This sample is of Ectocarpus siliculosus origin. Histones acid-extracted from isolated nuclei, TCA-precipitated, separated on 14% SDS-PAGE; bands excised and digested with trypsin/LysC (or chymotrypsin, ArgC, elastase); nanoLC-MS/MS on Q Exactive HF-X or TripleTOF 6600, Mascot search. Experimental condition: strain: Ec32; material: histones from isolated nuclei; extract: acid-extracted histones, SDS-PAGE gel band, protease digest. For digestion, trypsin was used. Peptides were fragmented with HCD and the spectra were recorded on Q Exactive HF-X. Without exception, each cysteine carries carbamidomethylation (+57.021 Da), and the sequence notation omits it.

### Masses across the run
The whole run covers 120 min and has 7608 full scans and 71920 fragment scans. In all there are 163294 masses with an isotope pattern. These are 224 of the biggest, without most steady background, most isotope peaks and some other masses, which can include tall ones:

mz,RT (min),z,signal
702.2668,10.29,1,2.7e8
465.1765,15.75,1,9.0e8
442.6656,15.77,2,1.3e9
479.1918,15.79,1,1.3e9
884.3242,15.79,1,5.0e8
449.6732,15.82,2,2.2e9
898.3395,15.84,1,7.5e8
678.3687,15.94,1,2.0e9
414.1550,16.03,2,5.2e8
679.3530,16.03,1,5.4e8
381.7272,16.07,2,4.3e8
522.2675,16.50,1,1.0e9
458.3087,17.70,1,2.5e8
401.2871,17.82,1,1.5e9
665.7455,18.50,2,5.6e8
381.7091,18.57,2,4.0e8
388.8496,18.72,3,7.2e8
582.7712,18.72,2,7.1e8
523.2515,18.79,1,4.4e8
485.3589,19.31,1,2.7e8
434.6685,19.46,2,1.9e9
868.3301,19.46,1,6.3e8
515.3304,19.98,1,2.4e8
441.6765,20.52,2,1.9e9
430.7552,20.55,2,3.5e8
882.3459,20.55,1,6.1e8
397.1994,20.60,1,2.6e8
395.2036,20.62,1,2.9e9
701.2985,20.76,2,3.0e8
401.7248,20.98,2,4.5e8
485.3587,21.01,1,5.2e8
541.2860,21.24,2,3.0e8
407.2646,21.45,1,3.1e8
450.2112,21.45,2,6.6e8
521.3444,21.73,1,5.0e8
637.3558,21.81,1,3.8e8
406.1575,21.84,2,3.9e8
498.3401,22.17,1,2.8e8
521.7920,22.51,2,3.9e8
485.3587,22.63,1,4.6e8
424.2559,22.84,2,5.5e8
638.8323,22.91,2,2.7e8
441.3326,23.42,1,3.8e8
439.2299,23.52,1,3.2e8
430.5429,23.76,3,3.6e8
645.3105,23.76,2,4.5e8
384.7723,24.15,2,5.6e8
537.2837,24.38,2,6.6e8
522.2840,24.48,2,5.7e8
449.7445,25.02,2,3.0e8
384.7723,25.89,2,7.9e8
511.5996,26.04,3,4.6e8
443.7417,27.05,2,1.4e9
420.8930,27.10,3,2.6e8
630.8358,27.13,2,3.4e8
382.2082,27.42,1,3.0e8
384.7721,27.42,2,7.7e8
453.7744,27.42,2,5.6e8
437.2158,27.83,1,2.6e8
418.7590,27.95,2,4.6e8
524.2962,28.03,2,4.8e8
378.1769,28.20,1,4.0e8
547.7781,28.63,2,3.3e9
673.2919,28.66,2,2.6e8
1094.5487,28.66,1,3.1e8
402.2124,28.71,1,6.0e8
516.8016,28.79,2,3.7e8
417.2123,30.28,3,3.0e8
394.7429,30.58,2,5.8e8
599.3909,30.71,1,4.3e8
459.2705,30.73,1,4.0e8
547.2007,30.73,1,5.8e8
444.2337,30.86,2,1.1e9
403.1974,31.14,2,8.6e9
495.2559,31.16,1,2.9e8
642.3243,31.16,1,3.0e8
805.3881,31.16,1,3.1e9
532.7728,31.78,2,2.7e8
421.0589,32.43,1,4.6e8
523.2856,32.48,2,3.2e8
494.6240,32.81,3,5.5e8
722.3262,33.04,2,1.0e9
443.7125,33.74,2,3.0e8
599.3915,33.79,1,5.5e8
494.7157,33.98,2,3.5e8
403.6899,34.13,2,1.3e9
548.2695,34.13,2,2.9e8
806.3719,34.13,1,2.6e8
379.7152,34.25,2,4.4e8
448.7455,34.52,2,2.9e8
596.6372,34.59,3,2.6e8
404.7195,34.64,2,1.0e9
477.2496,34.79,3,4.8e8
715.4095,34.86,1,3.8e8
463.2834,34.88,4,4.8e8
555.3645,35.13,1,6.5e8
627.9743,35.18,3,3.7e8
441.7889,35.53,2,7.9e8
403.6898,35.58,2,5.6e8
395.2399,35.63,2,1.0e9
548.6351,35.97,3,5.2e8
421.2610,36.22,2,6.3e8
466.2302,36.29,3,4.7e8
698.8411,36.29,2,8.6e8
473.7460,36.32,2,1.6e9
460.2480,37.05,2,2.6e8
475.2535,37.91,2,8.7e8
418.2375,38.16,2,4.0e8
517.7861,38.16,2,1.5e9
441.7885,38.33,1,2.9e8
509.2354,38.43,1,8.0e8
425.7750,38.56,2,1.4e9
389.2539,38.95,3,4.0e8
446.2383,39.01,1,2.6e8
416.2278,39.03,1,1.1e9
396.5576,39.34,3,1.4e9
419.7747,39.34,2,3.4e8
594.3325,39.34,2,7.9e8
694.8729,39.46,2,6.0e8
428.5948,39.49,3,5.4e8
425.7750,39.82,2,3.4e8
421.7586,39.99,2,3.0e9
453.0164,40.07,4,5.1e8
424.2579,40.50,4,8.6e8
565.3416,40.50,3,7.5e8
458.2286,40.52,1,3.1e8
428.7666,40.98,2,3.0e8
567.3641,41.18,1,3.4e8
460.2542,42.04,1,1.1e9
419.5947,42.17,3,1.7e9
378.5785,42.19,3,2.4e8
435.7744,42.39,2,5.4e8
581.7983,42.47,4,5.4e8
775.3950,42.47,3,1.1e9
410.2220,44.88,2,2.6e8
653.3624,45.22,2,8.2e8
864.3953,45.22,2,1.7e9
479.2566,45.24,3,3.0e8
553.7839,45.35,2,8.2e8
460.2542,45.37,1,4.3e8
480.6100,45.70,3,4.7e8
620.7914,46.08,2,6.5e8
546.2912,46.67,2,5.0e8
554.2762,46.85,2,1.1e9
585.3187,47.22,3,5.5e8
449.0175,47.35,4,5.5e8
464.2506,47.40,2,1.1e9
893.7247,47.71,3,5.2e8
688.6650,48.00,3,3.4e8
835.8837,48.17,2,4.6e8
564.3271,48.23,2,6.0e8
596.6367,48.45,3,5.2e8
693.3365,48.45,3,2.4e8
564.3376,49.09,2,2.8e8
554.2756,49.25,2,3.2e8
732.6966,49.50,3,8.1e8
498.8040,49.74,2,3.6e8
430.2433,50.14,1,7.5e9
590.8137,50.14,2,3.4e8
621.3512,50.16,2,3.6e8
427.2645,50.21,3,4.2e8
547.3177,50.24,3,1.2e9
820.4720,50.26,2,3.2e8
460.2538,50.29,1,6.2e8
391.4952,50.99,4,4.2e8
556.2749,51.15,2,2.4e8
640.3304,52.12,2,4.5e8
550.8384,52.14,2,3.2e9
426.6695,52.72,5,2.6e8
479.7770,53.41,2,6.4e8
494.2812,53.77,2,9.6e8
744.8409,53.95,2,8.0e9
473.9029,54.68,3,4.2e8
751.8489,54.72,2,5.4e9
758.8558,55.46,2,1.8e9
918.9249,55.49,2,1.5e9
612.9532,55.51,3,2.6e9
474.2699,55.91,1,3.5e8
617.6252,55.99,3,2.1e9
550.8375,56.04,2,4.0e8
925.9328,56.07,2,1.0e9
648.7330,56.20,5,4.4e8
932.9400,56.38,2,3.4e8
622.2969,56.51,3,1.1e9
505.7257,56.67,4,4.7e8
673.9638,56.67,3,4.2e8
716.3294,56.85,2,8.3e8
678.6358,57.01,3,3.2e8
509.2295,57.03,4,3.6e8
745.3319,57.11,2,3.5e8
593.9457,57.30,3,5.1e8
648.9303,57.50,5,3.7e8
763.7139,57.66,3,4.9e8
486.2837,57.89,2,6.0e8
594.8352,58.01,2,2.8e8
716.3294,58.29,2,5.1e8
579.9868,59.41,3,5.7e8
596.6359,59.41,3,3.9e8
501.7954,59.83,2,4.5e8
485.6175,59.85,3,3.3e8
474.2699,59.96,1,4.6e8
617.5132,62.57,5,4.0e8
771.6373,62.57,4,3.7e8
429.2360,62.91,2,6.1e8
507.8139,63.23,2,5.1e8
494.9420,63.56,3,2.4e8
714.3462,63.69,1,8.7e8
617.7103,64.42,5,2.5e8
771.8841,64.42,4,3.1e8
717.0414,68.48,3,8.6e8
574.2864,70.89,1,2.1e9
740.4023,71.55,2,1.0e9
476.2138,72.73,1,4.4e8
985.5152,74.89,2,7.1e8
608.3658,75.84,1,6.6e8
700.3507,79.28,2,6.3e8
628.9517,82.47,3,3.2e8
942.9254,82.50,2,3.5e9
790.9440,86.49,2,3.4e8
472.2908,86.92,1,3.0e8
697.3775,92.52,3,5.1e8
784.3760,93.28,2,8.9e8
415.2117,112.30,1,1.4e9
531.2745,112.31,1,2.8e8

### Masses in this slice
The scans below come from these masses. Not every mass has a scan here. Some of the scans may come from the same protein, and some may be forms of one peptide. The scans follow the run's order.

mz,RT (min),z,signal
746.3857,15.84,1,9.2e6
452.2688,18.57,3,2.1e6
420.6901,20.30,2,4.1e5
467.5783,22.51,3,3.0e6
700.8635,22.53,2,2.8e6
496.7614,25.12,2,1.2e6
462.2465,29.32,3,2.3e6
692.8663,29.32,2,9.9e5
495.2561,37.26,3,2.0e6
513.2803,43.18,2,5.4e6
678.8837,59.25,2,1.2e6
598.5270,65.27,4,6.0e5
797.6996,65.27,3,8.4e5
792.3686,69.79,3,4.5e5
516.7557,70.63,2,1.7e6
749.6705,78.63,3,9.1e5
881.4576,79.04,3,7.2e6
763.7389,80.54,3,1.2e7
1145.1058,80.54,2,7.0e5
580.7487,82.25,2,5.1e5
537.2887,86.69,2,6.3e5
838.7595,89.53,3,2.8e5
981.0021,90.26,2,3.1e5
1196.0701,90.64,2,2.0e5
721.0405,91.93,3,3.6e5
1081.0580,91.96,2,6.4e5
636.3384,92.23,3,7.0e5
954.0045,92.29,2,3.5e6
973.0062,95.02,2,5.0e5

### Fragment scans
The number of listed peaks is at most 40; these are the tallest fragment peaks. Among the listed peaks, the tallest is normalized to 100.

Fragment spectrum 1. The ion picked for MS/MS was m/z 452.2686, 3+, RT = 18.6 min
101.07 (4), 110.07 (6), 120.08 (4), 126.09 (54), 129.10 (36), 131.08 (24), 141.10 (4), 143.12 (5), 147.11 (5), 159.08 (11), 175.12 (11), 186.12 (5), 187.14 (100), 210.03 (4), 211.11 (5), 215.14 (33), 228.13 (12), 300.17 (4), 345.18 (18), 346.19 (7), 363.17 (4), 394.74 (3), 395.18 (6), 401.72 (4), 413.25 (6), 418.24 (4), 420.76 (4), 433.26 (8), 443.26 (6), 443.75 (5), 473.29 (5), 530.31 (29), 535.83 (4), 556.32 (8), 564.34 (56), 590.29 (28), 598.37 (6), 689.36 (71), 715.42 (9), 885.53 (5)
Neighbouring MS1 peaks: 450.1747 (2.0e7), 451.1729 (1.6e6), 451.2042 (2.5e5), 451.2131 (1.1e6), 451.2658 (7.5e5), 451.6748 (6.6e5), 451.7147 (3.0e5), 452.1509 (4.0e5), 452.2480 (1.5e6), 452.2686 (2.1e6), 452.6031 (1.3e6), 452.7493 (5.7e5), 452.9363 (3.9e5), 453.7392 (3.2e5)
Top hit: none found

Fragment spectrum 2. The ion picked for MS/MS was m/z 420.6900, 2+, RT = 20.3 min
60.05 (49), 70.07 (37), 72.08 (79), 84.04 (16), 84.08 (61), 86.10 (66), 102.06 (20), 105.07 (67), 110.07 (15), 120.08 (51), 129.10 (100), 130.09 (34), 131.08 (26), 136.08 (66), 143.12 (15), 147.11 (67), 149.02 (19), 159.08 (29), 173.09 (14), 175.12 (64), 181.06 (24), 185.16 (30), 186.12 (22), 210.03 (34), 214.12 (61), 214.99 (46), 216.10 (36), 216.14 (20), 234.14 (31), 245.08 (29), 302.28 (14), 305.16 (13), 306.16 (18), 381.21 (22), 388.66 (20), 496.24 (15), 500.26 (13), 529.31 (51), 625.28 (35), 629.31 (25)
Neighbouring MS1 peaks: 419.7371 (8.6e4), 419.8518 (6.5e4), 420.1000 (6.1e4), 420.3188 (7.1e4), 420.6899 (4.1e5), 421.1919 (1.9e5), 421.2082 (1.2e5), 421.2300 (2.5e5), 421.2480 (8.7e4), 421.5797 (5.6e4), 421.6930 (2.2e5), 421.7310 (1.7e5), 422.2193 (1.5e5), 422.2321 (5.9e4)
Top hit: SQEDFSK (very high)
Fragment matches: a1 60.05; immonium E-H2O 84.04; immonium K-NH3 84.08; immonium E 102.06; immonium F 120.08; y1-H2O 129.10; y1-NH3 130.09; y1 147.11; b2 216.10; y2 234.14; y3 381.21; y4 496.24; y5 625.28

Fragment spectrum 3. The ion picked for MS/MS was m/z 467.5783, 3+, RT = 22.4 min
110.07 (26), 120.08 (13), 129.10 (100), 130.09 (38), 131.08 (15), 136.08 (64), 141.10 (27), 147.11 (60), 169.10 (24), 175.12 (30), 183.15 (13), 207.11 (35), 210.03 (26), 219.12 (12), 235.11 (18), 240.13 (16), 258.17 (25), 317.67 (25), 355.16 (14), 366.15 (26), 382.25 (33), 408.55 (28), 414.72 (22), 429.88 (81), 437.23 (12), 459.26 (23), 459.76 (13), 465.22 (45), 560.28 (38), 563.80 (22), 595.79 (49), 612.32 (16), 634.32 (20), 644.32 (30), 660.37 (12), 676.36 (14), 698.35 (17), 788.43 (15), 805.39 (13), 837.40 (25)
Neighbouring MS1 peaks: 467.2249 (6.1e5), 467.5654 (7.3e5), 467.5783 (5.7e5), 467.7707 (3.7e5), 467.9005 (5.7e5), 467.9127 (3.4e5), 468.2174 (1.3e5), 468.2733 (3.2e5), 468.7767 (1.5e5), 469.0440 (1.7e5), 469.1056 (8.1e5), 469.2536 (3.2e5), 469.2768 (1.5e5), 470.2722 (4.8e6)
Top hit: LPAADKGNPM(ox)ATAK (high)
Fragment matches: y1-H2O 129.10; y1-NH3 130.09; y1 147.11; a2 183.15; internal PAA 240.13; y6++ 317.67; internal PAAD 355.16; y13+++ 429.88; y11++ 560.28; y12-CH4SO++ 563.80; y12++ 595.79; y13-CH4SO++ 612.32; y6 634.32; y13++ 644.32; y8 805.39

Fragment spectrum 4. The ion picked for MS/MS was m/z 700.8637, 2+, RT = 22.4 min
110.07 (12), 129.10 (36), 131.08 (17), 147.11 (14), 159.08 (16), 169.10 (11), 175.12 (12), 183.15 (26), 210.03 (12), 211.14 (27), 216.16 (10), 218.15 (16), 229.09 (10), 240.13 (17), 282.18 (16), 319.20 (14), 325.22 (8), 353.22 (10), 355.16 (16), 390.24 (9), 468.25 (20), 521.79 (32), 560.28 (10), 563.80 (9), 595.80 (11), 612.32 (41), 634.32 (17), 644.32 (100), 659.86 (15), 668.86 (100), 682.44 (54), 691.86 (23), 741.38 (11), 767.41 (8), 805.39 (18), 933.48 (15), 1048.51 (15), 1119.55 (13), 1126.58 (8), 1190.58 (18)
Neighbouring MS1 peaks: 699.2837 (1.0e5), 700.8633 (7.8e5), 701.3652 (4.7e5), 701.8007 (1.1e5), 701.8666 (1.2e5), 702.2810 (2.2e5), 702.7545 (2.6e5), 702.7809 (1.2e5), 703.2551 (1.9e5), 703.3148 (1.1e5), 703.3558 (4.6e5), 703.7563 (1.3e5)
Same neutral mass as scan 3, in a different charge state and at about the same time. The peaks in common include scan 3's y1, y6, y8, y11++, y12++ and y13++.
Top hit: LPAADKGNPM(ox)ATAK (very high)
Fragment matches: y1-H2O 129.10; y1 147.11; internal PA 169.10; a2 183.15; b2 211.14; y2 218.15; internal PAA 240.13; b3 282.18; y3 319.20; a4 325.22; b4 353.22; internal PAAD 355.16; y4 390.24; b5 468.25; y11++ 560.28; y12-CH4SO++ 563.80; y12++ 595.80; y13-CH4SO++ 612.32; y6 634.32; y13++ 644.32; precursor-CH4SO++ 668.86; precursor-H2O++ 691.86; b8 767.41; y8 805.39; y9 933.48; y10 1048.51; y11 1119.55; y12 1190.58

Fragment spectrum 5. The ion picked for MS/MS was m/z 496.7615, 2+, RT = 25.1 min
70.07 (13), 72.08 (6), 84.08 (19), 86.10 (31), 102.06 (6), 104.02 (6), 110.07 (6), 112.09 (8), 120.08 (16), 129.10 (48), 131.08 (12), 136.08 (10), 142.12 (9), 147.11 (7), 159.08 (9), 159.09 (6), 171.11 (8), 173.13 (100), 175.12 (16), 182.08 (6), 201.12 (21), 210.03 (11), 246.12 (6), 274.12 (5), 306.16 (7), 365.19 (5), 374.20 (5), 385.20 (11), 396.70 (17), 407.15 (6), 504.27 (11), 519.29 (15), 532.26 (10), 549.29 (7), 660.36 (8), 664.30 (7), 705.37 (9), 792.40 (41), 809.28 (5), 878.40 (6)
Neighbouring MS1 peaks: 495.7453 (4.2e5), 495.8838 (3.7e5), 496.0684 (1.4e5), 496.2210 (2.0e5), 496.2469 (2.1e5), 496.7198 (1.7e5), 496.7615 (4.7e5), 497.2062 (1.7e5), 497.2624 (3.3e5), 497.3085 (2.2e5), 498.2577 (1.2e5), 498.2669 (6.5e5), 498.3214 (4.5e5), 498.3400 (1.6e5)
Top hit: SISWSERK (very high)
Fragment matches: immonium K-NH3 84.08; immonium L/I 86.10; immonium E 102.06; immonium R-NH3 112.09; y1-H2O 129.10; y1 147.11; immonium W 159.09; a2 173.13; b2 201.12; internal SW-CO 246.12; internal SW 274.12; y6++ 396.70; y4 519.29; y5 705.37; y6 792.40

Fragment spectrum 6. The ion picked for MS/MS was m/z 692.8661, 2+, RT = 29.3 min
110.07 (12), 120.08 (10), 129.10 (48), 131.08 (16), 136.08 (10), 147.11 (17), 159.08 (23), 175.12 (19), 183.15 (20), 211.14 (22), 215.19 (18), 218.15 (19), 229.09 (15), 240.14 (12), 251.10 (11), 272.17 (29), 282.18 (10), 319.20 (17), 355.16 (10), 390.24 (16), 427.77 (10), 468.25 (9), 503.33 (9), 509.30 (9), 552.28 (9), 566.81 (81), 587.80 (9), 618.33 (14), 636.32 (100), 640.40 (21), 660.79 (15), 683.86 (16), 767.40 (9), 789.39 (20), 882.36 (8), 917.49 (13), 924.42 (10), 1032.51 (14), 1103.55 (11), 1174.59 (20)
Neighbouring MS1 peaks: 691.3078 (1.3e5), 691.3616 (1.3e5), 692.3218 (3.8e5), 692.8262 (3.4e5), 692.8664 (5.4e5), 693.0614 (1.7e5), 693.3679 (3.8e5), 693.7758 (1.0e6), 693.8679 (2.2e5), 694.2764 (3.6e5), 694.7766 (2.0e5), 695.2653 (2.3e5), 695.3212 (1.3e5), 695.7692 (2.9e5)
Against scan 4, the neutral mass is about 16.00 Da lighter. Recurring here: that scan's b2, b3, b5, b8, y1, y2 and y3. Moved by the same mass: that scan's y6 to 618.33, y8 to 789.39, y9 to 917.49, y10 to 1032.51, y11 to 1103.55.
Top hit: LPAADKGNPMATAK (very high)
Fragment matches: y1-H2O 129.10; y1 147.11; a2 183.15; b2 211.14; y2 218.15; internal PAA 240.14; b3 282.18; y3 319.20; internal PAAD 355.16; b5 468.25; y11++ 552.28; y12++ 587.80; y6 618.33; y13++ 636.32; precursor-H2O++ 683.86; b8 767.40; y8 789.39; y9 917.49; y10 1032.51; y11 1103.55; y12 1174.59

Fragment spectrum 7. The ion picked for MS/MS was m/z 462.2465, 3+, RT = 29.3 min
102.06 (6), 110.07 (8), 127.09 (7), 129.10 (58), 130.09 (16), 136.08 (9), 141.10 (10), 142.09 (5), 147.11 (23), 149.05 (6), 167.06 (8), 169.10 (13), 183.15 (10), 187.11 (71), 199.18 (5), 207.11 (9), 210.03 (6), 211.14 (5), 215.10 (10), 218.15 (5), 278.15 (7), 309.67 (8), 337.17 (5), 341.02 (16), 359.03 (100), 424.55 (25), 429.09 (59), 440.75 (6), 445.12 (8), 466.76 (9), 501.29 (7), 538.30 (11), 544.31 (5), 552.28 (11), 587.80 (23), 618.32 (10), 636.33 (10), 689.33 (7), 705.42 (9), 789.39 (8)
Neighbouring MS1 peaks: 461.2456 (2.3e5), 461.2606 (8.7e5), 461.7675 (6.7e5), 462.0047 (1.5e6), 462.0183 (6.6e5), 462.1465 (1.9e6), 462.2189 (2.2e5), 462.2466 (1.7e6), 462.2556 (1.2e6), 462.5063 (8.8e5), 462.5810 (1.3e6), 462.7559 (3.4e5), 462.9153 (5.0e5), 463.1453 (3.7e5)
Same neutral mass as scan 6, in a different charge state and at about the same time. Shared peaks include scan 6's b2, y1, y2, y8, y11++, y12++ and y13++.
Top hit: LPAADKGNPMATAK (very high)
Fragment matches: y1-H2O 129.10; y1-NH3 130.09; y1 147.11; a2 183.15; y4-NH3++ 187.11; b2 211.14; y2 218.15; y6++ 309.67; y13+++ 424.55; y11++ 552.28; y12++ 587.80; y13++ 636.33; y8 789.39

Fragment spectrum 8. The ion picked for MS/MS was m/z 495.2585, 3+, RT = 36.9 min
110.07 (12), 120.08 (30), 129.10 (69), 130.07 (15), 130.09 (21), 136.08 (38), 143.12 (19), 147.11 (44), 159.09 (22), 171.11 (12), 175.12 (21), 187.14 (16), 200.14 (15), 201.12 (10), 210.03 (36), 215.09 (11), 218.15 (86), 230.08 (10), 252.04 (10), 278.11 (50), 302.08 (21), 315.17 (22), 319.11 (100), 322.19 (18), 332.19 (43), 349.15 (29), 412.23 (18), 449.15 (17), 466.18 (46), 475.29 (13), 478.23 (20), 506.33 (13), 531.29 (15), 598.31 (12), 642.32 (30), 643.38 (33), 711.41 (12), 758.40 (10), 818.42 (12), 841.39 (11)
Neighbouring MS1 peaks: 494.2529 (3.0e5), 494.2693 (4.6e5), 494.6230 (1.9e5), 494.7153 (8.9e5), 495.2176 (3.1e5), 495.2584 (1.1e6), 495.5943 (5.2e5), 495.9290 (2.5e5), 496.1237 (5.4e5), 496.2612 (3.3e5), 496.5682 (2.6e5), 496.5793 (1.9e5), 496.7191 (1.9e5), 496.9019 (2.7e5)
Top hit: RPASWQDPAGASIK (high)
Fragment matches: y1-H2O 129.10; y1-NH3 130.09; y1 147.11; immonium W 159.09; y4-NH3++ 201.12; y7++ 322.19; b4 412.23; y5 475.29; b5 598.31; y7 643.38; y8 758.40; b7 841.39

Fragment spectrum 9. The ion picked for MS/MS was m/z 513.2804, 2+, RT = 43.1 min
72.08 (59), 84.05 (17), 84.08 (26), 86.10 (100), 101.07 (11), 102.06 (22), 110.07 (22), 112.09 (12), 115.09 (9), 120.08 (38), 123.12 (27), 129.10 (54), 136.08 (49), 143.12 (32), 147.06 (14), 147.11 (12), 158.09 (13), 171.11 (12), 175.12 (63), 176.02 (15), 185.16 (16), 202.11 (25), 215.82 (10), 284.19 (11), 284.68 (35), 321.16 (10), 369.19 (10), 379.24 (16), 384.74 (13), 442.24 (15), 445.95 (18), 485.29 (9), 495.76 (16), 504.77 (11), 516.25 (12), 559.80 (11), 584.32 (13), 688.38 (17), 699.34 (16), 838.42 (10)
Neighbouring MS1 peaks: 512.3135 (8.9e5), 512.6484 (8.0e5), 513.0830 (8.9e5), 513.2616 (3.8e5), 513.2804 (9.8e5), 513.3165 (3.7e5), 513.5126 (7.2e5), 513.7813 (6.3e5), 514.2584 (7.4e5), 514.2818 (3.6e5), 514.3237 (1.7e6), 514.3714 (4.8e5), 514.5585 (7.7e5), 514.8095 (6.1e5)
Top hit: GLRDVFYR (very high)
Fragment matches: immonium V 72.08; immonium L/I 86.10; immonium R-NH3 112.09; immonium F 120.08; immonium Y 136.08; a2 143.12; y1-NH3 158.09; b2 171.11; y1 175.12; y2-NH3 321.16; b4 442.24; precursor-NH3++ 504.77; y4 584.32; b6 688.38; y5 699.34; y6-NH3 838.42

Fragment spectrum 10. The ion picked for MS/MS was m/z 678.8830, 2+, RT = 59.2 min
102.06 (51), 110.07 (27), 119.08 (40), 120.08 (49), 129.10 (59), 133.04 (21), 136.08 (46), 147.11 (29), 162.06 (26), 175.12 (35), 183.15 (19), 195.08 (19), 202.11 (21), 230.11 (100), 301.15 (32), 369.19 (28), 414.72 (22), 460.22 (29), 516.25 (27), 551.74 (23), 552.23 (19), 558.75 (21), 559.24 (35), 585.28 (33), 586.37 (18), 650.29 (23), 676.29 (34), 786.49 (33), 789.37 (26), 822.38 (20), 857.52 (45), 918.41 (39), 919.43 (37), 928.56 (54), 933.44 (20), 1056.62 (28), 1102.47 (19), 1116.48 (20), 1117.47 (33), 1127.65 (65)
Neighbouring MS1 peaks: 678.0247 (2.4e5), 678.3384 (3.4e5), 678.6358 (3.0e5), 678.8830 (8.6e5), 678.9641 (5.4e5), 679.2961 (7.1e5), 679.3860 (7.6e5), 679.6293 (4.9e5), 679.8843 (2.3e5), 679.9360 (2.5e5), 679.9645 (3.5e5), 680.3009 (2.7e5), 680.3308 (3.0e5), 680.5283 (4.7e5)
Top hit: TQAQAASILQGLR (very high)
Fragment matches: y1 175.12; b2 230.11; b3 301.15; y5 586.37; y7 786.49; y8 857.52; y9 928.56; y10 1056.62; y11 1127.65

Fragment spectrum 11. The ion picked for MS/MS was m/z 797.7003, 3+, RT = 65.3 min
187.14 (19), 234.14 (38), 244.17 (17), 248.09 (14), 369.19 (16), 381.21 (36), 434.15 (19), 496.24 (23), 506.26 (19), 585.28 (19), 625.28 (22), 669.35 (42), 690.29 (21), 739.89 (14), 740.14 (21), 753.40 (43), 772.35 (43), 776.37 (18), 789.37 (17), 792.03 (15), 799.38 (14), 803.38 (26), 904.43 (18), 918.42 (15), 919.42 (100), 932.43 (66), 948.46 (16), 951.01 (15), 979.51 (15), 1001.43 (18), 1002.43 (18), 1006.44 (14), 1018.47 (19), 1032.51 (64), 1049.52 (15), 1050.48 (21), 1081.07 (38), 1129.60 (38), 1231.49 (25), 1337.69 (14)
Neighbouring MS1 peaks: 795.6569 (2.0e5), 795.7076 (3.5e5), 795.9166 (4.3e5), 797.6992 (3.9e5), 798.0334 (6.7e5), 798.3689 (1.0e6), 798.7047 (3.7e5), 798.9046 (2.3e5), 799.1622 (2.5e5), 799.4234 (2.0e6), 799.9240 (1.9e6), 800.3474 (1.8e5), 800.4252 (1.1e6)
Top hit: KYVDM(ox)YADNDKLFFEDFSK (very high)
Fragment matches: y2 234.14; y3 381.21; y4 496.24; b4 506.26; y5 625.28; y6 772.35; precursor-CH4SO+++ 776.37; precursor-NH3+++ 792.03; y7 919.42; b8 1002.43; y17-CH4SO++ 1018.47; y8 1032.51; y17++ 1050.48; b10 1231.49

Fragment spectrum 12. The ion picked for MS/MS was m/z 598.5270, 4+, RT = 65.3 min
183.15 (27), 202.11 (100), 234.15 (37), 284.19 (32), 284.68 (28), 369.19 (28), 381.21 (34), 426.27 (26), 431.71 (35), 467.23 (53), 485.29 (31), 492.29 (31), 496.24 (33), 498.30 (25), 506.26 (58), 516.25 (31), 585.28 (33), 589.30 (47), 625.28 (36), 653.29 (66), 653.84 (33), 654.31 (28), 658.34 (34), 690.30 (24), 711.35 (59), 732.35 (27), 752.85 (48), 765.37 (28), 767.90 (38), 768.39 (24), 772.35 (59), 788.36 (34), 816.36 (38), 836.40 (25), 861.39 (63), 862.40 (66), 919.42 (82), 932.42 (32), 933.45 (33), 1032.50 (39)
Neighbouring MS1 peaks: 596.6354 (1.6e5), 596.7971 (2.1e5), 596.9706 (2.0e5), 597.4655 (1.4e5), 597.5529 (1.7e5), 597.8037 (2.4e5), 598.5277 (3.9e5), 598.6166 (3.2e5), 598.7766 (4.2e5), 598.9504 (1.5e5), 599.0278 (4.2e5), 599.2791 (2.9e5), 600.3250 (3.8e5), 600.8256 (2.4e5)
Same neutral mass as scan 11, at another charge and at about the same time. Shared peaks include that scan's b4, y2, y3, y4, y5, y6, y7 and y8.
Top hit: KYVDM(ox)YADNDKLFFEDFSK (very high)
Fragment matches: y2 234.15; y3 381.21; y4 496.24; b4 506.26; b5-CH4SO 589.30; y5 625.28; b5 653.29; y12++ 752.85; y6 772.35; y13++ 788.36; b6 816.36; y14-NH3++ 861.39; y7 919.42; y8 1032.50

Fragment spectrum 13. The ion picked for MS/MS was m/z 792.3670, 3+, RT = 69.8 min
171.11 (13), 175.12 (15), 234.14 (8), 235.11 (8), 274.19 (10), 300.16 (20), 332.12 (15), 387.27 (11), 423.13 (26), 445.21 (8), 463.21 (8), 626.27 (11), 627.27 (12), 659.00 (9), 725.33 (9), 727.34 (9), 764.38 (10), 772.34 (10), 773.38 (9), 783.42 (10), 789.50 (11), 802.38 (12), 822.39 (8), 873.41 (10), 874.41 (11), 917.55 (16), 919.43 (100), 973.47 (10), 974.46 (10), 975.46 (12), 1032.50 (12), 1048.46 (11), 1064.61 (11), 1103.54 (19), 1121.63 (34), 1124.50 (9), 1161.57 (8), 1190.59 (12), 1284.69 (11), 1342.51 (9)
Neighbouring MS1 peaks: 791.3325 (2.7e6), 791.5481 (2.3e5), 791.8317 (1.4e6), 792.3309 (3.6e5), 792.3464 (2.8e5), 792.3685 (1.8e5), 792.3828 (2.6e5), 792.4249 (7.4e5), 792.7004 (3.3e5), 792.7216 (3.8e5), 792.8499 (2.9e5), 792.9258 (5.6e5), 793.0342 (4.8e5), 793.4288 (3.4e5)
Against scan 12, this peptide measures about 16.00 Da lighter. Shared peaks include scan 12's y2, y6, y7 and y8.
Top hit: KYVDMYADNDKLFFEDFSK (low)
Fragment matches: y2 234.14; y6 772.34; b13++ 802.38; y7 919.43; y8 1032.50

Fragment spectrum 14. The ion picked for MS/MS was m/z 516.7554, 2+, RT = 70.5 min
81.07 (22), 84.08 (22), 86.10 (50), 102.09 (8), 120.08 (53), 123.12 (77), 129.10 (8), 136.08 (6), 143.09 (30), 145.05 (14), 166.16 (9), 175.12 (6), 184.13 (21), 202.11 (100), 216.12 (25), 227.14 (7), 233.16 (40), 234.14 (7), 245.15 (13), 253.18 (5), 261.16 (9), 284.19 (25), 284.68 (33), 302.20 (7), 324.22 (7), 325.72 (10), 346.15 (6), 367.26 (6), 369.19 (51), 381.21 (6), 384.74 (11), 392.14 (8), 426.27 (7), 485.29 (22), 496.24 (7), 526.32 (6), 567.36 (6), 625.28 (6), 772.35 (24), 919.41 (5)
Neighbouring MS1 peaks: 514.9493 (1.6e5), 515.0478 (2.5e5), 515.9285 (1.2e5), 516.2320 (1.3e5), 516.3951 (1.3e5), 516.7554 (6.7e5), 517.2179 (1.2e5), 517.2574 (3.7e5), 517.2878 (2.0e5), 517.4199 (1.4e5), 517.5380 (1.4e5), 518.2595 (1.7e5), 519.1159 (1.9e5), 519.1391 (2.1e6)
Compared with scan 12, this peptide measures about 1358.58 Da lighter. Recurring here: that scan's y2, y3, y4, y5, y6 and y7.
Top hit: LFFEDFSK (very high)
Fragment matches: immonium K-NH3 84.08; immonium L/I 86.10; immonium F 120.08; y1-H2O 129.10; a2 233.16; y2 234.14; b2 261.16; y3 381.21; internal FED 392.14; y4 496.24; y5 625.28; y6 772.35; y7 919.41

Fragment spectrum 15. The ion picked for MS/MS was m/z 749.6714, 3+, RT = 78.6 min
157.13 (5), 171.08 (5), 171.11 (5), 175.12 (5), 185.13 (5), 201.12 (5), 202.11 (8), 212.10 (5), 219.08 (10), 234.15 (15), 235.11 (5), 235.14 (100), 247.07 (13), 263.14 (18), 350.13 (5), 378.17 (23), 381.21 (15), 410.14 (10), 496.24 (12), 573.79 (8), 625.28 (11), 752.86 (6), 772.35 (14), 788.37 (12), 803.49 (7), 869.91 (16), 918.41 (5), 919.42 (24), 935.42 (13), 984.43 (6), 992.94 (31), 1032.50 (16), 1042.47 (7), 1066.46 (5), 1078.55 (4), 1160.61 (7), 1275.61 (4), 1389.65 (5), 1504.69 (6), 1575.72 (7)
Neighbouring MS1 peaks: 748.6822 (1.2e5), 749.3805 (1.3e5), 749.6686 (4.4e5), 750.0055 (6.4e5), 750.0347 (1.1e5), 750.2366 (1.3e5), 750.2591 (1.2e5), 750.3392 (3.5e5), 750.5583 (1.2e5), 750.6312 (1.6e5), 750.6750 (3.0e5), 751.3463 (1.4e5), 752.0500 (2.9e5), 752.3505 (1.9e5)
Relative to scan 14, the neutral mass is about 1214.50 Da heavier. Recurring here: scan 14's y2, y3, y4, y5, y6 and y7.
Top hit: YVDMYADNDKLFFEDFSK (very high)
Fragment matches: internal DM-CO 219.08; y2 234.15; internal YA 235.11; a2 235.14; internal DM 247.07; b2 263.14; internal YAD 350.13; b3 378.17; y3 381.21; internal DMY 410.14; y4 496.24; y5 625.28; y12++ 752.86; y6 772.35; y13++ 788.37; y14++ 869.91; y7 919.42; y15++ 935.42; y16-NH3++ 984.43; y16++ 992.94; y8 1032.50; y17++ 1042.47; y9 1160.61; y10 1275.61; y11 1389.65; y12 1504.69; y13 1575.72

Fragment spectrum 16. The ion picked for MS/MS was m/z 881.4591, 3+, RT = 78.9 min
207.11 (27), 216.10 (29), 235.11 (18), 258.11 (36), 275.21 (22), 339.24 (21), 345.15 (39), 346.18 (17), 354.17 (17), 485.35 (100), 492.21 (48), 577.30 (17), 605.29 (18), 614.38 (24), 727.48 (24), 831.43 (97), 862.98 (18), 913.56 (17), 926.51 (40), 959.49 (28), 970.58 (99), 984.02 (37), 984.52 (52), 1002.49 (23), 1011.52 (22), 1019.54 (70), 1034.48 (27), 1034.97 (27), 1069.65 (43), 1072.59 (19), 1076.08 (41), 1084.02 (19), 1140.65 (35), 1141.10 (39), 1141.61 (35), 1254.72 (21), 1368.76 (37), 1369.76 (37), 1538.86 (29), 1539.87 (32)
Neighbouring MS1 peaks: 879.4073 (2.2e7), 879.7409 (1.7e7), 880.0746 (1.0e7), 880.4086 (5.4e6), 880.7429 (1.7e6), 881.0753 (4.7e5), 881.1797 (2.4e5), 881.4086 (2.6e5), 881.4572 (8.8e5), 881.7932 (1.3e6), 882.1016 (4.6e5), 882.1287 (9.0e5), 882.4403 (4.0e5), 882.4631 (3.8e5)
Top hit: FSQELADGANAGLNNAVGWLEPIKK (very high)
Fragment matches: a2 207.11; internal SQ 216.10; b2 235.11; internal QE 258.11; y2 275.21; internal PIK 339.24; y4 485.35; b4 492.21; a5 577.30; b5 605.29; y5 614.38; y6 727.48; y7 913.56; y18++ 926.51; y8 970.58; y19++ 984.02; y19++ isotope 984.52; y20++ 1019.54; y9 1069.65; y21++ 1076.08; y11 1254.72; y12 1368.76; y12 isotope 1369.76; y14 1538.86; y14 isotope 1539.87

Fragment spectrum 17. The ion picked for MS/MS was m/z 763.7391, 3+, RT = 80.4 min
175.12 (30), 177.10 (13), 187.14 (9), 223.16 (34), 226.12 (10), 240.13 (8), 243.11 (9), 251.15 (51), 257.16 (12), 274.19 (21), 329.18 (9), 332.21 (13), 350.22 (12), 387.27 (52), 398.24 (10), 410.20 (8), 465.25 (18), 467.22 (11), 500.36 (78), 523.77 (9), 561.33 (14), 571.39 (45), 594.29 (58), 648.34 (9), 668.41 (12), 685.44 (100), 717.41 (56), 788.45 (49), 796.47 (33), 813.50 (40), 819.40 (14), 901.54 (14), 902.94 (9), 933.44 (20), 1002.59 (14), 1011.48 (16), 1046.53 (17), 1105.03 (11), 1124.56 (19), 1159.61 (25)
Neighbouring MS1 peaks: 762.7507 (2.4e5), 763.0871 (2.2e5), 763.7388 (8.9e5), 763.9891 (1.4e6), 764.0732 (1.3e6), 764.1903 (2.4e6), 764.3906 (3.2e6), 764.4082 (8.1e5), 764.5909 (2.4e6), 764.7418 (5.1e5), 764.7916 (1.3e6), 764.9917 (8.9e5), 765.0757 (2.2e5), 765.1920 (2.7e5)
Top hit: KYPSISYGDLYTLAGVTAIEK (high)
Fragment matches: y5 561.33; y7 717.41; y8 788.45; y9 901.54; y10 1002.59; b9 1011.48; b10 1124.56
Looks chimeric with: HLVDEPQNLIKQNCDQFEKLGEYGFQNALIVR (5+), giving y1 175.12; b2 251.15; y2 274.19; b3 350.22; y3 387.27; b4 465.25; y4 500.36; y5 571.39; b5 594.29; y6 685.44; y7 813.50; b7 819.40; b8 933.44; b9 1046.53; b10 1159.61

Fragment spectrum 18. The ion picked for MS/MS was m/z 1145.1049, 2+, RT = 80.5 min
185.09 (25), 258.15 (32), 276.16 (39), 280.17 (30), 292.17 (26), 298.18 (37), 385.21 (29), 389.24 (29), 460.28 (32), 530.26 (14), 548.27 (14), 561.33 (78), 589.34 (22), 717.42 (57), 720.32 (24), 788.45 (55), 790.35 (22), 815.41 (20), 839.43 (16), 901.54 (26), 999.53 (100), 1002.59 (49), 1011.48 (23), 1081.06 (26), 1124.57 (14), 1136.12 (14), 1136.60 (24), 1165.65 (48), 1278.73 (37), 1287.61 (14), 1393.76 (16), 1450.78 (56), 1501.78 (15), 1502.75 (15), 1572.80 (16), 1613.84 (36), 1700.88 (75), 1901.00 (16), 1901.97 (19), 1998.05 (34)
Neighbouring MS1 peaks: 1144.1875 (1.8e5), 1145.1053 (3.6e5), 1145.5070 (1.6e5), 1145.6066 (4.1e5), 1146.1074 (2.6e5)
The same neutral mass as scan 17, in a different charge state and at about the same time. Shared peaks include scan 17's b9, b10, y5, y7, y8, y9 and y10.
Top hit: KYPSISYGDLYTLAGVTAIEK (very high)
Fragment matches: internal PS 185.09; y2-H2O 258.15; y2 276.16; internal PSI-H2O 280.17; b2 292.17; internal PSI 298.18; internal PSIS 385.21; y3 389.24; y4 460.28; internal PSISY 548.27; y5 561.33; b5 589.34; y7 717.42; y8 788.45; b15++ 815.41; b7 839.43; y9 901.54; y19++ 999.53; y10 1002.59; b9 1011.48; y20++ 1081.06; b10 1124.57; precursor-NH3++ 1136.60; y11 1165.65; y12 1278.73; y13 1393.76; y14 1450.78; b13 1501.78; b14 1572.80; y15 1613.84; y16 1700.88; y19 1998.05

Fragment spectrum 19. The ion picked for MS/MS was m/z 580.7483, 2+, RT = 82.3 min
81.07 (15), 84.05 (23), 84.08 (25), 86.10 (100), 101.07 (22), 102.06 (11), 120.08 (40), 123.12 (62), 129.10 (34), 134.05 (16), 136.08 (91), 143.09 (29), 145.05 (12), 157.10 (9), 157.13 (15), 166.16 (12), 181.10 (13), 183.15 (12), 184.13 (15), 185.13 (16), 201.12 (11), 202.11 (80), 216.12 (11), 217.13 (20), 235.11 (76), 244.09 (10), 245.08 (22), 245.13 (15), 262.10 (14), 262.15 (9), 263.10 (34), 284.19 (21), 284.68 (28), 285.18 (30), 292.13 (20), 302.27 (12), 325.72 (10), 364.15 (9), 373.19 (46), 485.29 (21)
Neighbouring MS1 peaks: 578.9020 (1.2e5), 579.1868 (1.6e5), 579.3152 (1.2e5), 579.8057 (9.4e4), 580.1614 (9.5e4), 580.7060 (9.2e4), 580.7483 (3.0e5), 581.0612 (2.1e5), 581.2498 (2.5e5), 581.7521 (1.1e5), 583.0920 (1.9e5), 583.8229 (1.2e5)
Top hit: DFTPFQYQD (low)
Fragment matches: immonium Q-NH3 84.05; immonium Q 101.07; immonium F 120.08; y1 134.05; immonium Y 136.08; a2 235.11; y2-H2O 244.09; y2-NH3 245.08; y2 262.10; b2 263.10; b3 364.15; internal PFQ 373.19

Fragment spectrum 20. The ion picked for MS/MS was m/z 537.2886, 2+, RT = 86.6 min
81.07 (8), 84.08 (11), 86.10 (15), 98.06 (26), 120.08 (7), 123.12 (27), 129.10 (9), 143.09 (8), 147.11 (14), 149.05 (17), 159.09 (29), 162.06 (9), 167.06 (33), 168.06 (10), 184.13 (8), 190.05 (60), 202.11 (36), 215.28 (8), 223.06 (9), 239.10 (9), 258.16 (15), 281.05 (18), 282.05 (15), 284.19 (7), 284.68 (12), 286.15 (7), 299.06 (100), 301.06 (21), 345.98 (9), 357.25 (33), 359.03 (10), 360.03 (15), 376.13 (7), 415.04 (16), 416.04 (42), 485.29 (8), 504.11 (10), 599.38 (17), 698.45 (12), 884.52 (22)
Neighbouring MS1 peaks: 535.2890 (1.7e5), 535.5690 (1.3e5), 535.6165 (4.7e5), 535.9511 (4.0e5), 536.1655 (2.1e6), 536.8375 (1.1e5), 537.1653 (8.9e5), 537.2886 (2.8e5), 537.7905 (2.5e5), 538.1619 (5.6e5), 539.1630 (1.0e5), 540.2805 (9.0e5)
Top hit: (ac)-M(ox)WVIEPIK (very high)
Fragment matches: immonium K-NH3 84.08; immonium L/I 86.10; y1-H2O 129.10; y1 147.11; immonium W 159.09; a1 162.06; b1 190.05; y3 357.25; b2 376.13; y5 599.38; y6 698.45; y7 884.52

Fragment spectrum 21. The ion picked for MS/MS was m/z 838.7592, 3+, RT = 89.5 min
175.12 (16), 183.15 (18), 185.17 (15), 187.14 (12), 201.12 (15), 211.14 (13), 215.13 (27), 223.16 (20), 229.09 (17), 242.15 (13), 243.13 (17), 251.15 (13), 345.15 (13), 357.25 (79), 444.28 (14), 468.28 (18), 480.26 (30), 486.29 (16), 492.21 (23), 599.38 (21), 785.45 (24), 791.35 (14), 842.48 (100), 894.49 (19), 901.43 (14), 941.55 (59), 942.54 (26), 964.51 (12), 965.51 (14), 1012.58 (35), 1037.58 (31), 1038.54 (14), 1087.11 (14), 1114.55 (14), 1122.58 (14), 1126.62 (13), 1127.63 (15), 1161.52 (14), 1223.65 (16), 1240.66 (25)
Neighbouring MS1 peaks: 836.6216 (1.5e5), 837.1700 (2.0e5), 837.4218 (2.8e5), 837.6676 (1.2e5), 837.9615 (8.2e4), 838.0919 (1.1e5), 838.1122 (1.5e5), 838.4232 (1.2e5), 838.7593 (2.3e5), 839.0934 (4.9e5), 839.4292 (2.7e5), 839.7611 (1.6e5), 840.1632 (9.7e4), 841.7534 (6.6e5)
Against scan 16, the neutral mass is about 128.10 Da lighter. Recurring here: scan 16's b4. Moved by the same mass: that scan's y4 to 357.25 (y3 here), y5 to 486.29 (y4 here), y6 to 599.38 (y5 here), y7 to 785.45 (y6 here), y8 to 842.48 (y7 here).
Top hit: FSQELADGANAGLNNAVGWLEPIK (very high)
Fragment matches: internal PI-CO 183.15; internal PI 211.14; internal NN 229.09; internal AGL 242.15; internal EL 243.13; b3-H2O 345.15; y3 357.25; y4-H2O 468.28; y4 486.29; b4 492.21; y5 599.38; y6 785.45; b7 791.35; y7 842.48; y8 941.55; y9 1012.58; y10 1126.62; y10 isotope 1127.63; b12 1161.52; y11-NH3 1223.65; y11 1240.66

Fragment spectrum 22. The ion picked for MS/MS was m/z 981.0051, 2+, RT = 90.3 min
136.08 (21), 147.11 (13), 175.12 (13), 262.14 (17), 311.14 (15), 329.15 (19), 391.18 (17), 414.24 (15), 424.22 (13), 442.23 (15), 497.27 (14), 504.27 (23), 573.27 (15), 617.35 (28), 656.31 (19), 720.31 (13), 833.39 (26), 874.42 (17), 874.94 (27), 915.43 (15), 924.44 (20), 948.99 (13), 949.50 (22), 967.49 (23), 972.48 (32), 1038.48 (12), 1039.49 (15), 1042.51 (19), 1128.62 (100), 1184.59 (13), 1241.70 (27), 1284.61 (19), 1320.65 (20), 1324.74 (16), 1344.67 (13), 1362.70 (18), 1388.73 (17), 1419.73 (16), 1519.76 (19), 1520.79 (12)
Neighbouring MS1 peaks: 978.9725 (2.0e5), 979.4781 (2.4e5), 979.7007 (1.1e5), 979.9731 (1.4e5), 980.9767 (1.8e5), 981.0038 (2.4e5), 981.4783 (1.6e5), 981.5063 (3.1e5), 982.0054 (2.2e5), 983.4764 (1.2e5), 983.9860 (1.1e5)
Top hit: PSGSLMM(ox)LPSDIVLLEDK (very high)
Fragment matches: y1 147.11; y2 262.14; b4-H2O 311.14; b4 329.15; y3 391.18; a5 414.24; b5-H2O 424.22; b5 442.23; y4 504.27; b6 573.27; y5 617.35; b7-CH4SO 656.31; b7 720.31; b8 833.39; y10 1128.62; y11 1241.70; y12-CH4SO 1324.74; y12 1388.73

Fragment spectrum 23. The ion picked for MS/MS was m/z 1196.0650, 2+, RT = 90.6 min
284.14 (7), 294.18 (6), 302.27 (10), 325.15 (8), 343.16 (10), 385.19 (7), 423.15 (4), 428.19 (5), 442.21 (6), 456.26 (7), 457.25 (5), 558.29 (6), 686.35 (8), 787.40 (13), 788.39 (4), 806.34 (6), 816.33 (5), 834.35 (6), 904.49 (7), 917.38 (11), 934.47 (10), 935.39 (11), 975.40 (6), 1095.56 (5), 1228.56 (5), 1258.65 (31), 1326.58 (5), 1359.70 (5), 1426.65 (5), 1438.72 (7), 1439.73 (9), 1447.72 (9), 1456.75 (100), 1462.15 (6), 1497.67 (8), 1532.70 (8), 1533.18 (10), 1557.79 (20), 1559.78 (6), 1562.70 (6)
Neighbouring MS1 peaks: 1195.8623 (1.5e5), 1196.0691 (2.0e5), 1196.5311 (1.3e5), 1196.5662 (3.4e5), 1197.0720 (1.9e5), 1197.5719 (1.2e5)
Top hit: ASGYDGPWTPTPNLFTGATYFK (high)
Fragment matches: internal PW 284.14; y2 294.18; internal PWT 385.19; internal SGYD 423.15; y3 457.25; y4 558.29; y6 686.35; y7 787.40; b8-H2O 816.33; b8 834.35; b9-H2O 917.38; y8 934.47; b9 935.39; y11 1258.65; b13-H2O 1326.58; y12 1359.70; y13-H2O 1438.72; y13-NH3 1439.73; y13 1456.75; y14 1557.79

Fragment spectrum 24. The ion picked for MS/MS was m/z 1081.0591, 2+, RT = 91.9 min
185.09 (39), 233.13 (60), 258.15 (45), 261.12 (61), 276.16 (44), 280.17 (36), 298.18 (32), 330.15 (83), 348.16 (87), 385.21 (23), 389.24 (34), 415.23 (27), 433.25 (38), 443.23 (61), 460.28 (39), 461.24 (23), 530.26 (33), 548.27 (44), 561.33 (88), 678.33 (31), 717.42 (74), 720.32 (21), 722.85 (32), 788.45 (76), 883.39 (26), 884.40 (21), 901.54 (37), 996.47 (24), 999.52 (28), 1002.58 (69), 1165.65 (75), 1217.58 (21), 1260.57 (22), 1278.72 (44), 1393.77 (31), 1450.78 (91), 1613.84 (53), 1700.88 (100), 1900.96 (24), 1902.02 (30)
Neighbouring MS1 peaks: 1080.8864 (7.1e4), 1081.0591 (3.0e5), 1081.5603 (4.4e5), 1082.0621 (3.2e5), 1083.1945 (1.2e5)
Compared with scan 18, the neutral mass is about 128.09 Da lighter. Recurring here: that scan's y10, y11, y12, y13, y14, y15, y16 and y19++. Shifted by that mass: that scan's b5 to 461.24 (b4 here), b9 to 883.39 (b8 here), b10 to 996.47 (b9 here).
Top hit: YPSISYGDLYTLAGVTAIEK (very high)
Fragment matches: internal PS 185.09; a2 233.13; y2-H2O 258.15; b2 261.12; y2 276.16; internal PSI-H2O 280.17; internal PSI 298.18; b3-H2O 330.15; b3 348.16; internal PSIS 385.21; y3 389.24; a4 433.25; b4-H2O 443.23; y4 460.28; b4 461.24; b5-H2O 530.26; b5 548.27; y5 561.33; y7 717.42; y8 788.45; b8 883.39; y9 901.54; b9 996.47; y19++ 999.52; y10 1002.58; y11 1165.65; b11 1260.57; y12 1278.72; y13 1393.77; y14 1450.78; y15 1613.84; y16 1700.88

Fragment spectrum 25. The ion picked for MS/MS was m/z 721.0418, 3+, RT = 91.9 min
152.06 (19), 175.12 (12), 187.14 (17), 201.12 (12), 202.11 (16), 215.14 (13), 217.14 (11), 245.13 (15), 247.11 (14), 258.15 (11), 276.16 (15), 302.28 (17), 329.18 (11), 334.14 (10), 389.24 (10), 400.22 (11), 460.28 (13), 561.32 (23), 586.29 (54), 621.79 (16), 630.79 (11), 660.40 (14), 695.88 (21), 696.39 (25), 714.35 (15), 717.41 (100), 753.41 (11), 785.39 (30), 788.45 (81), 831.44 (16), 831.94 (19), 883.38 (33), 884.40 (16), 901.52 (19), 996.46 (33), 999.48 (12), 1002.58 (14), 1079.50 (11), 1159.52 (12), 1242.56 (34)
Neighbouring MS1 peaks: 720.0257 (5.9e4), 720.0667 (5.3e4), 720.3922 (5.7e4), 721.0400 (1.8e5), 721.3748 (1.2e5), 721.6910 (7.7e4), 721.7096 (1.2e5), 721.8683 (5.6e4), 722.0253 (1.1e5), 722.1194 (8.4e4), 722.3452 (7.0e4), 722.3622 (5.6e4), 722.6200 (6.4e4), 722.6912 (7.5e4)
The same neutral mass as scan 24, in a different charge state and at about the same time. Shared peaks include scan 24's b9, y2, y3, y4, y5, y7, y8 and y10.
Top hit: YPSISYGDLYTLAGVTAIEK (very high)
Fragment matches: internal TL-CO 187.14; internal SI 201.12; internal TL 215.14; y2-H2O 258.15; y2 276.16; internal AGVT 329.18; y3 389.24; y4 460.28; y5 561.32; y6 660.40; y7 717.41; y8 788.45; b8 883.38; b9 996.46; y10 1002.58; b10 1159.52; b11-H2O 1242.56
Looks chimeric with: MLVGMVDTVFADVAQPDQAR (3+), giving y1 175.12; b2 245.13; y5 586.29; y6 714.35; y7 785.39; y9 999.48

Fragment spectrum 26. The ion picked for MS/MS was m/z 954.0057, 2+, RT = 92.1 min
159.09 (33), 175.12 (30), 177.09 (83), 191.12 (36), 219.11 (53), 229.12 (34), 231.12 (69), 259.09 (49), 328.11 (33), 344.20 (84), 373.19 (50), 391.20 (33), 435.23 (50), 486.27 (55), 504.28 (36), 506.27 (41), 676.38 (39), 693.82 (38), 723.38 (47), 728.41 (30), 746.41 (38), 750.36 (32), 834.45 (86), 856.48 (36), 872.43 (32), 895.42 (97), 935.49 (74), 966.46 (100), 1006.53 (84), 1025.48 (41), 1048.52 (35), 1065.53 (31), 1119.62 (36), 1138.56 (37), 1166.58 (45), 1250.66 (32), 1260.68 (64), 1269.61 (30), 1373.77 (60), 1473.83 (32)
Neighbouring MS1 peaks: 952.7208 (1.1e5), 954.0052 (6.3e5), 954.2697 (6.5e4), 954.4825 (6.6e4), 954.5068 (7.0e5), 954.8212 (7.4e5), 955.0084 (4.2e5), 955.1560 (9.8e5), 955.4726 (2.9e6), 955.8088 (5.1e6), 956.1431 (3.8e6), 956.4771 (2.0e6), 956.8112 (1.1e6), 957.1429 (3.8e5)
Top hit: AFATLLELGTKDLVEESA (high)
Fragment matches: y2 177.09; a2 191.12; b2 219.11; b4-H2O 373.19; b4 391.20; b5-H2O 486.27; b5 504.28; b7 746.41; y8-H2O 872.43; y10 1048.52; b12 1260.68; b13 1373.77

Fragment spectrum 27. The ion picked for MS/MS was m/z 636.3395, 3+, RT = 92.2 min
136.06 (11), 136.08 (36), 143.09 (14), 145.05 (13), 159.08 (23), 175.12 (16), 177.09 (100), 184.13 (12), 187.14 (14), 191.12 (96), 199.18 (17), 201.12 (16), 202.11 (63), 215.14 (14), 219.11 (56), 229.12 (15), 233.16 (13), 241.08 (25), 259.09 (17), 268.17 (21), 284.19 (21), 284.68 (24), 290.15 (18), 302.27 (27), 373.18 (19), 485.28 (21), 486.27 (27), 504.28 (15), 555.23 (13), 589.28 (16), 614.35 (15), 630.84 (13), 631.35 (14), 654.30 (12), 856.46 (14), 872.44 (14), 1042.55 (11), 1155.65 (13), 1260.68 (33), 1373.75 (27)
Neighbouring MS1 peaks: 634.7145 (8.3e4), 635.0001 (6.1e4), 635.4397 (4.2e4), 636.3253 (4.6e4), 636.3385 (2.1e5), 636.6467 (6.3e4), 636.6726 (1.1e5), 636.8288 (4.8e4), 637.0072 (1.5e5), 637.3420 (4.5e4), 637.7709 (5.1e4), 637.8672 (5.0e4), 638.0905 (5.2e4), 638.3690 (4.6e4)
The same neutral mass as scan 26, in a different charge state and at about the same time. The peaks in common include scan 26's b2, b5, b12 and y2.
Top hit: AFATLLELGTKDLVEESA (high)
Fragment matches: y2-H2O 159.08; y2 177.09; internal TL-CO 187.14; a2 191.12; internal DL-CO 201.12; internal TL 215.14; b2 219.11; internal DL 229.12; internal EE-H2O 241.08; internal EE 259.09; b3 290.15; b4-H2O 373.18; b5-H2O 486.27; b5 504.28; b12++ 630.84; b12++ isotope 631.35; y8-H2O 872.44; b12 1260.68

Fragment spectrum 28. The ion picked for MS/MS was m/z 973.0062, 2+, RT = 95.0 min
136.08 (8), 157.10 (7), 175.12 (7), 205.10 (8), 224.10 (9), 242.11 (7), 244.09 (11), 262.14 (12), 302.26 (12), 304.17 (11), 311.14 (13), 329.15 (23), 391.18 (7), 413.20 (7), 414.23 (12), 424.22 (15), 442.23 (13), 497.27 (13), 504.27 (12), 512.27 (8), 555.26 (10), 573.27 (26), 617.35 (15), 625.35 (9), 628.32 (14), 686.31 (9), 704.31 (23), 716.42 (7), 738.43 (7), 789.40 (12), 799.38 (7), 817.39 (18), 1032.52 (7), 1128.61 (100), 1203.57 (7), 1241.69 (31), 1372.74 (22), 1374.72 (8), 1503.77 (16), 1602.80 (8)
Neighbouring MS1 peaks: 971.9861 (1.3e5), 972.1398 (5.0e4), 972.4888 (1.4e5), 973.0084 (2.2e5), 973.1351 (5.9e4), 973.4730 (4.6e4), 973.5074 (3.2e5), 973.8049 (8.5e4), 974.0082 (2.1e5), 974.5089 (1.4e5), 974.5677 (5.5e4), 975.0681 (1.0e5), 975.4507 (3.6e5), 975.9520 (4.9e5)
Compared with scan 22, the neutral mass is about 16.00 Da lighter. The peaks in common include that scan's b5, b6, y2, y3, y4, y5, y10 and y11. Shifted by that mass: scan 22's b7 to 704.31, b8 to 817.39, y12 to 1372.74.
Top hit: PSGSLMMLPSDIVLLEDK (very high)
Fragment matches: a2 157.10; b3-H2O 224.10; b3 242.11; y2 262.14; b4-H2O 311.14; b4 329.15; y3 391.18; internal LPSD 413.20; a5 414.23; b5-H2O 424.22; b5 442.23; y4 504.27; internal PSDIV 512.27; b6-H2O 555.26; b6 573.27; y5 617.35; internal PSDIVL 625.35; b7-H2O 686.31; b7 704.31; y6 716.42; a8 789.40; b8-H2O 799.38; b8 817.39; y10 1128.61; y11 1241.69; y12 1372.74; y13 1503.77

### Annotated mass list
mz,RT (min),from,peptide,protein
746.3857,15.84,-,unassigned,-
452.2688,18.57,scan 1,unassigned,-
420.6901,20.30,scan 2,SQEDFSK,Peptidyl-prolyl cis-trans isomerase (D7G0K6)
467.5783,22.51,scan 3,LPAADKGNPM(ox)ATAK,"Cytochrome c peroxidase, mitochondrial (D8LTK5)"
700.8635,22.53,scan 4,LPAADKGNPM(ox)ATAK,"Cytochrome c peroxidase, mitochondrial (D8LTK5)"
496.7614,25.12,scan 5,SISWSERK,"Cytochrome c peroxidase, mitochondrial (D8LTK5)"
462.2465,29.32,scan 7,LPAADKGNPMATAK,"Cytochrome c peroxidase, mitochondrial (D8LTK5)"
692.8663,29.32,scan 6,LPAADKGNPMATAK,"Cytochrome c peroxidase, mitochondrial (D8LTK5)"
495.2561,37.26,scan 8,RPASWQDPAGASIK,Peptidyl-prolyl cis-trans isomerase (D7G0K6)
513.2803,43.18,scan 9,GLRDVFYR,"Cytochrome c peroxidase, mitochondrial (D8LTK5)"
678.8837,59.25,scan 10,TQAQAASILQGLR,Peptidyl-prolyl cis-trans isomerase (D7G0K6)
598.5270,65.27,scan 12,KYVDM(ox)YADNDKLFFEDFSK,"Cytochrome c peroxidase, mitochondrial (D8LTK5)"
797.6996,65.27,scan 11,KYVDM(ox)YADNDKLFFEDFSK,"Cytochrome c peroxidase, mitochondrial (D8LTK5)"
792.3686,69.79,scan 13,KYVDMYADNDKLFFEDFSK (uncertain),"Cytochrome c peroxidase, mitochondrial (D8LTK5), if the peptide is right"
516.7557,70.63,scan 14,LFFEDFSK,"Cytochrome c peroxidase, mitochondrial (D8LTK5)"
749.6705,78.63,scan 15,YVDMYADNDKLFFEDFSK,"Cytochrome c peroxidase, mitochondrial (D8LTK5)"
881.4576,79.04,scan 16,FSQELADGANAGLNNAVGWLEPIKK,"Cytochrome c peroxidase, mitochondrial (D8LTK5)"
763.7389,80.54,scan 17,KYPSISYGDLYTLAGVTAIEK,"Cytochrome c peroxidase, mitochondrial (D8LTK5)"
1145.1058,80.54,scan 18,KYPSISYGDLYTLAGVTAIEK,"Cytochrome c peroxidase, mitochondrial (D8LTK5)"
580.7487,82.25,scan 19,DFTPFQYQD (only a guess),"Cytochrome c peroxidase, mitochondrial (D8LTK5), if the peptide is right"
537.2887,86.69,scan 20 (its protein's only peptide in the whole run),(ac)-M(ox)WVIEPIK,Uncharacterized protein (D7FK96) (rests on one peptide)
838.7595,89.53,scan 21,FSQELADGANAGLNNAVGWLEPIK,"Cytochrome c peroxidase, mitochondrial (D8LTK5)"
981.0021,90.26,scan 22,PSGSLMM(ox)LPSDIVLLEDK,"Cytochrome c peroxidase, mitochondrial (D8LTK5)"
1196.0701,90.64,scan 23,ASGYDGPWTPTPNLFTGATYFK,"Cytochrome c peroxidase, mitochondrial (D8LTK5)"
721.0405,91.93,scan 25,YPSISYGDLYTLAGVTAIEK,"Cytochrome c peroxidase, mitochondrial (D8LTK5)"
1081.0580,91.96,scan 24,YPSISYGDLYTLAGVTAIEK,"Cytochrome c peroxidase, mitochondrial (D8LTK5)"
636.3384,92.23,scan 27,AFATLLELGTKDLVEESA,"Cytochrome c peroxidase, mitochondrial (D8LTK5)"
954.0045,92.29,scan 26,AFATLLELGTKDLVEESA,"Cytochrome c peroxidase, mitochondrial (D8LTK5)"
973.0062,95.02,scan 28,PSGSLMMLPSDIVLLEDK,"Cytochrome c peroxidase, mitochondrial (D8LTK5)"

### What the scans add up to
- Scans 2, 8 and 10: 3 peptides of Peptidyl-prolyl cis-trans isomerase (Esi_0410_0006, D7G0K6). These scans cover residues 31-44, 47-59 and 64-70 of its 117 residues.
- Scans 3, 4, 5, 6, 7, 9, 11, 12, 14, 15, 16, 17, 18, 21, 22, 23, 24, 25, 26, 27 and 28: 13 peptides of Cytochrome c peroxidase, mitochondrial (Esi_0009_0009, D8LTK5). These scans cover residues 142-187, 213-234, 258-279, 283-290, 300-317 and 321-357 of its 357 residues. Scans 13 and 19 may belong here too.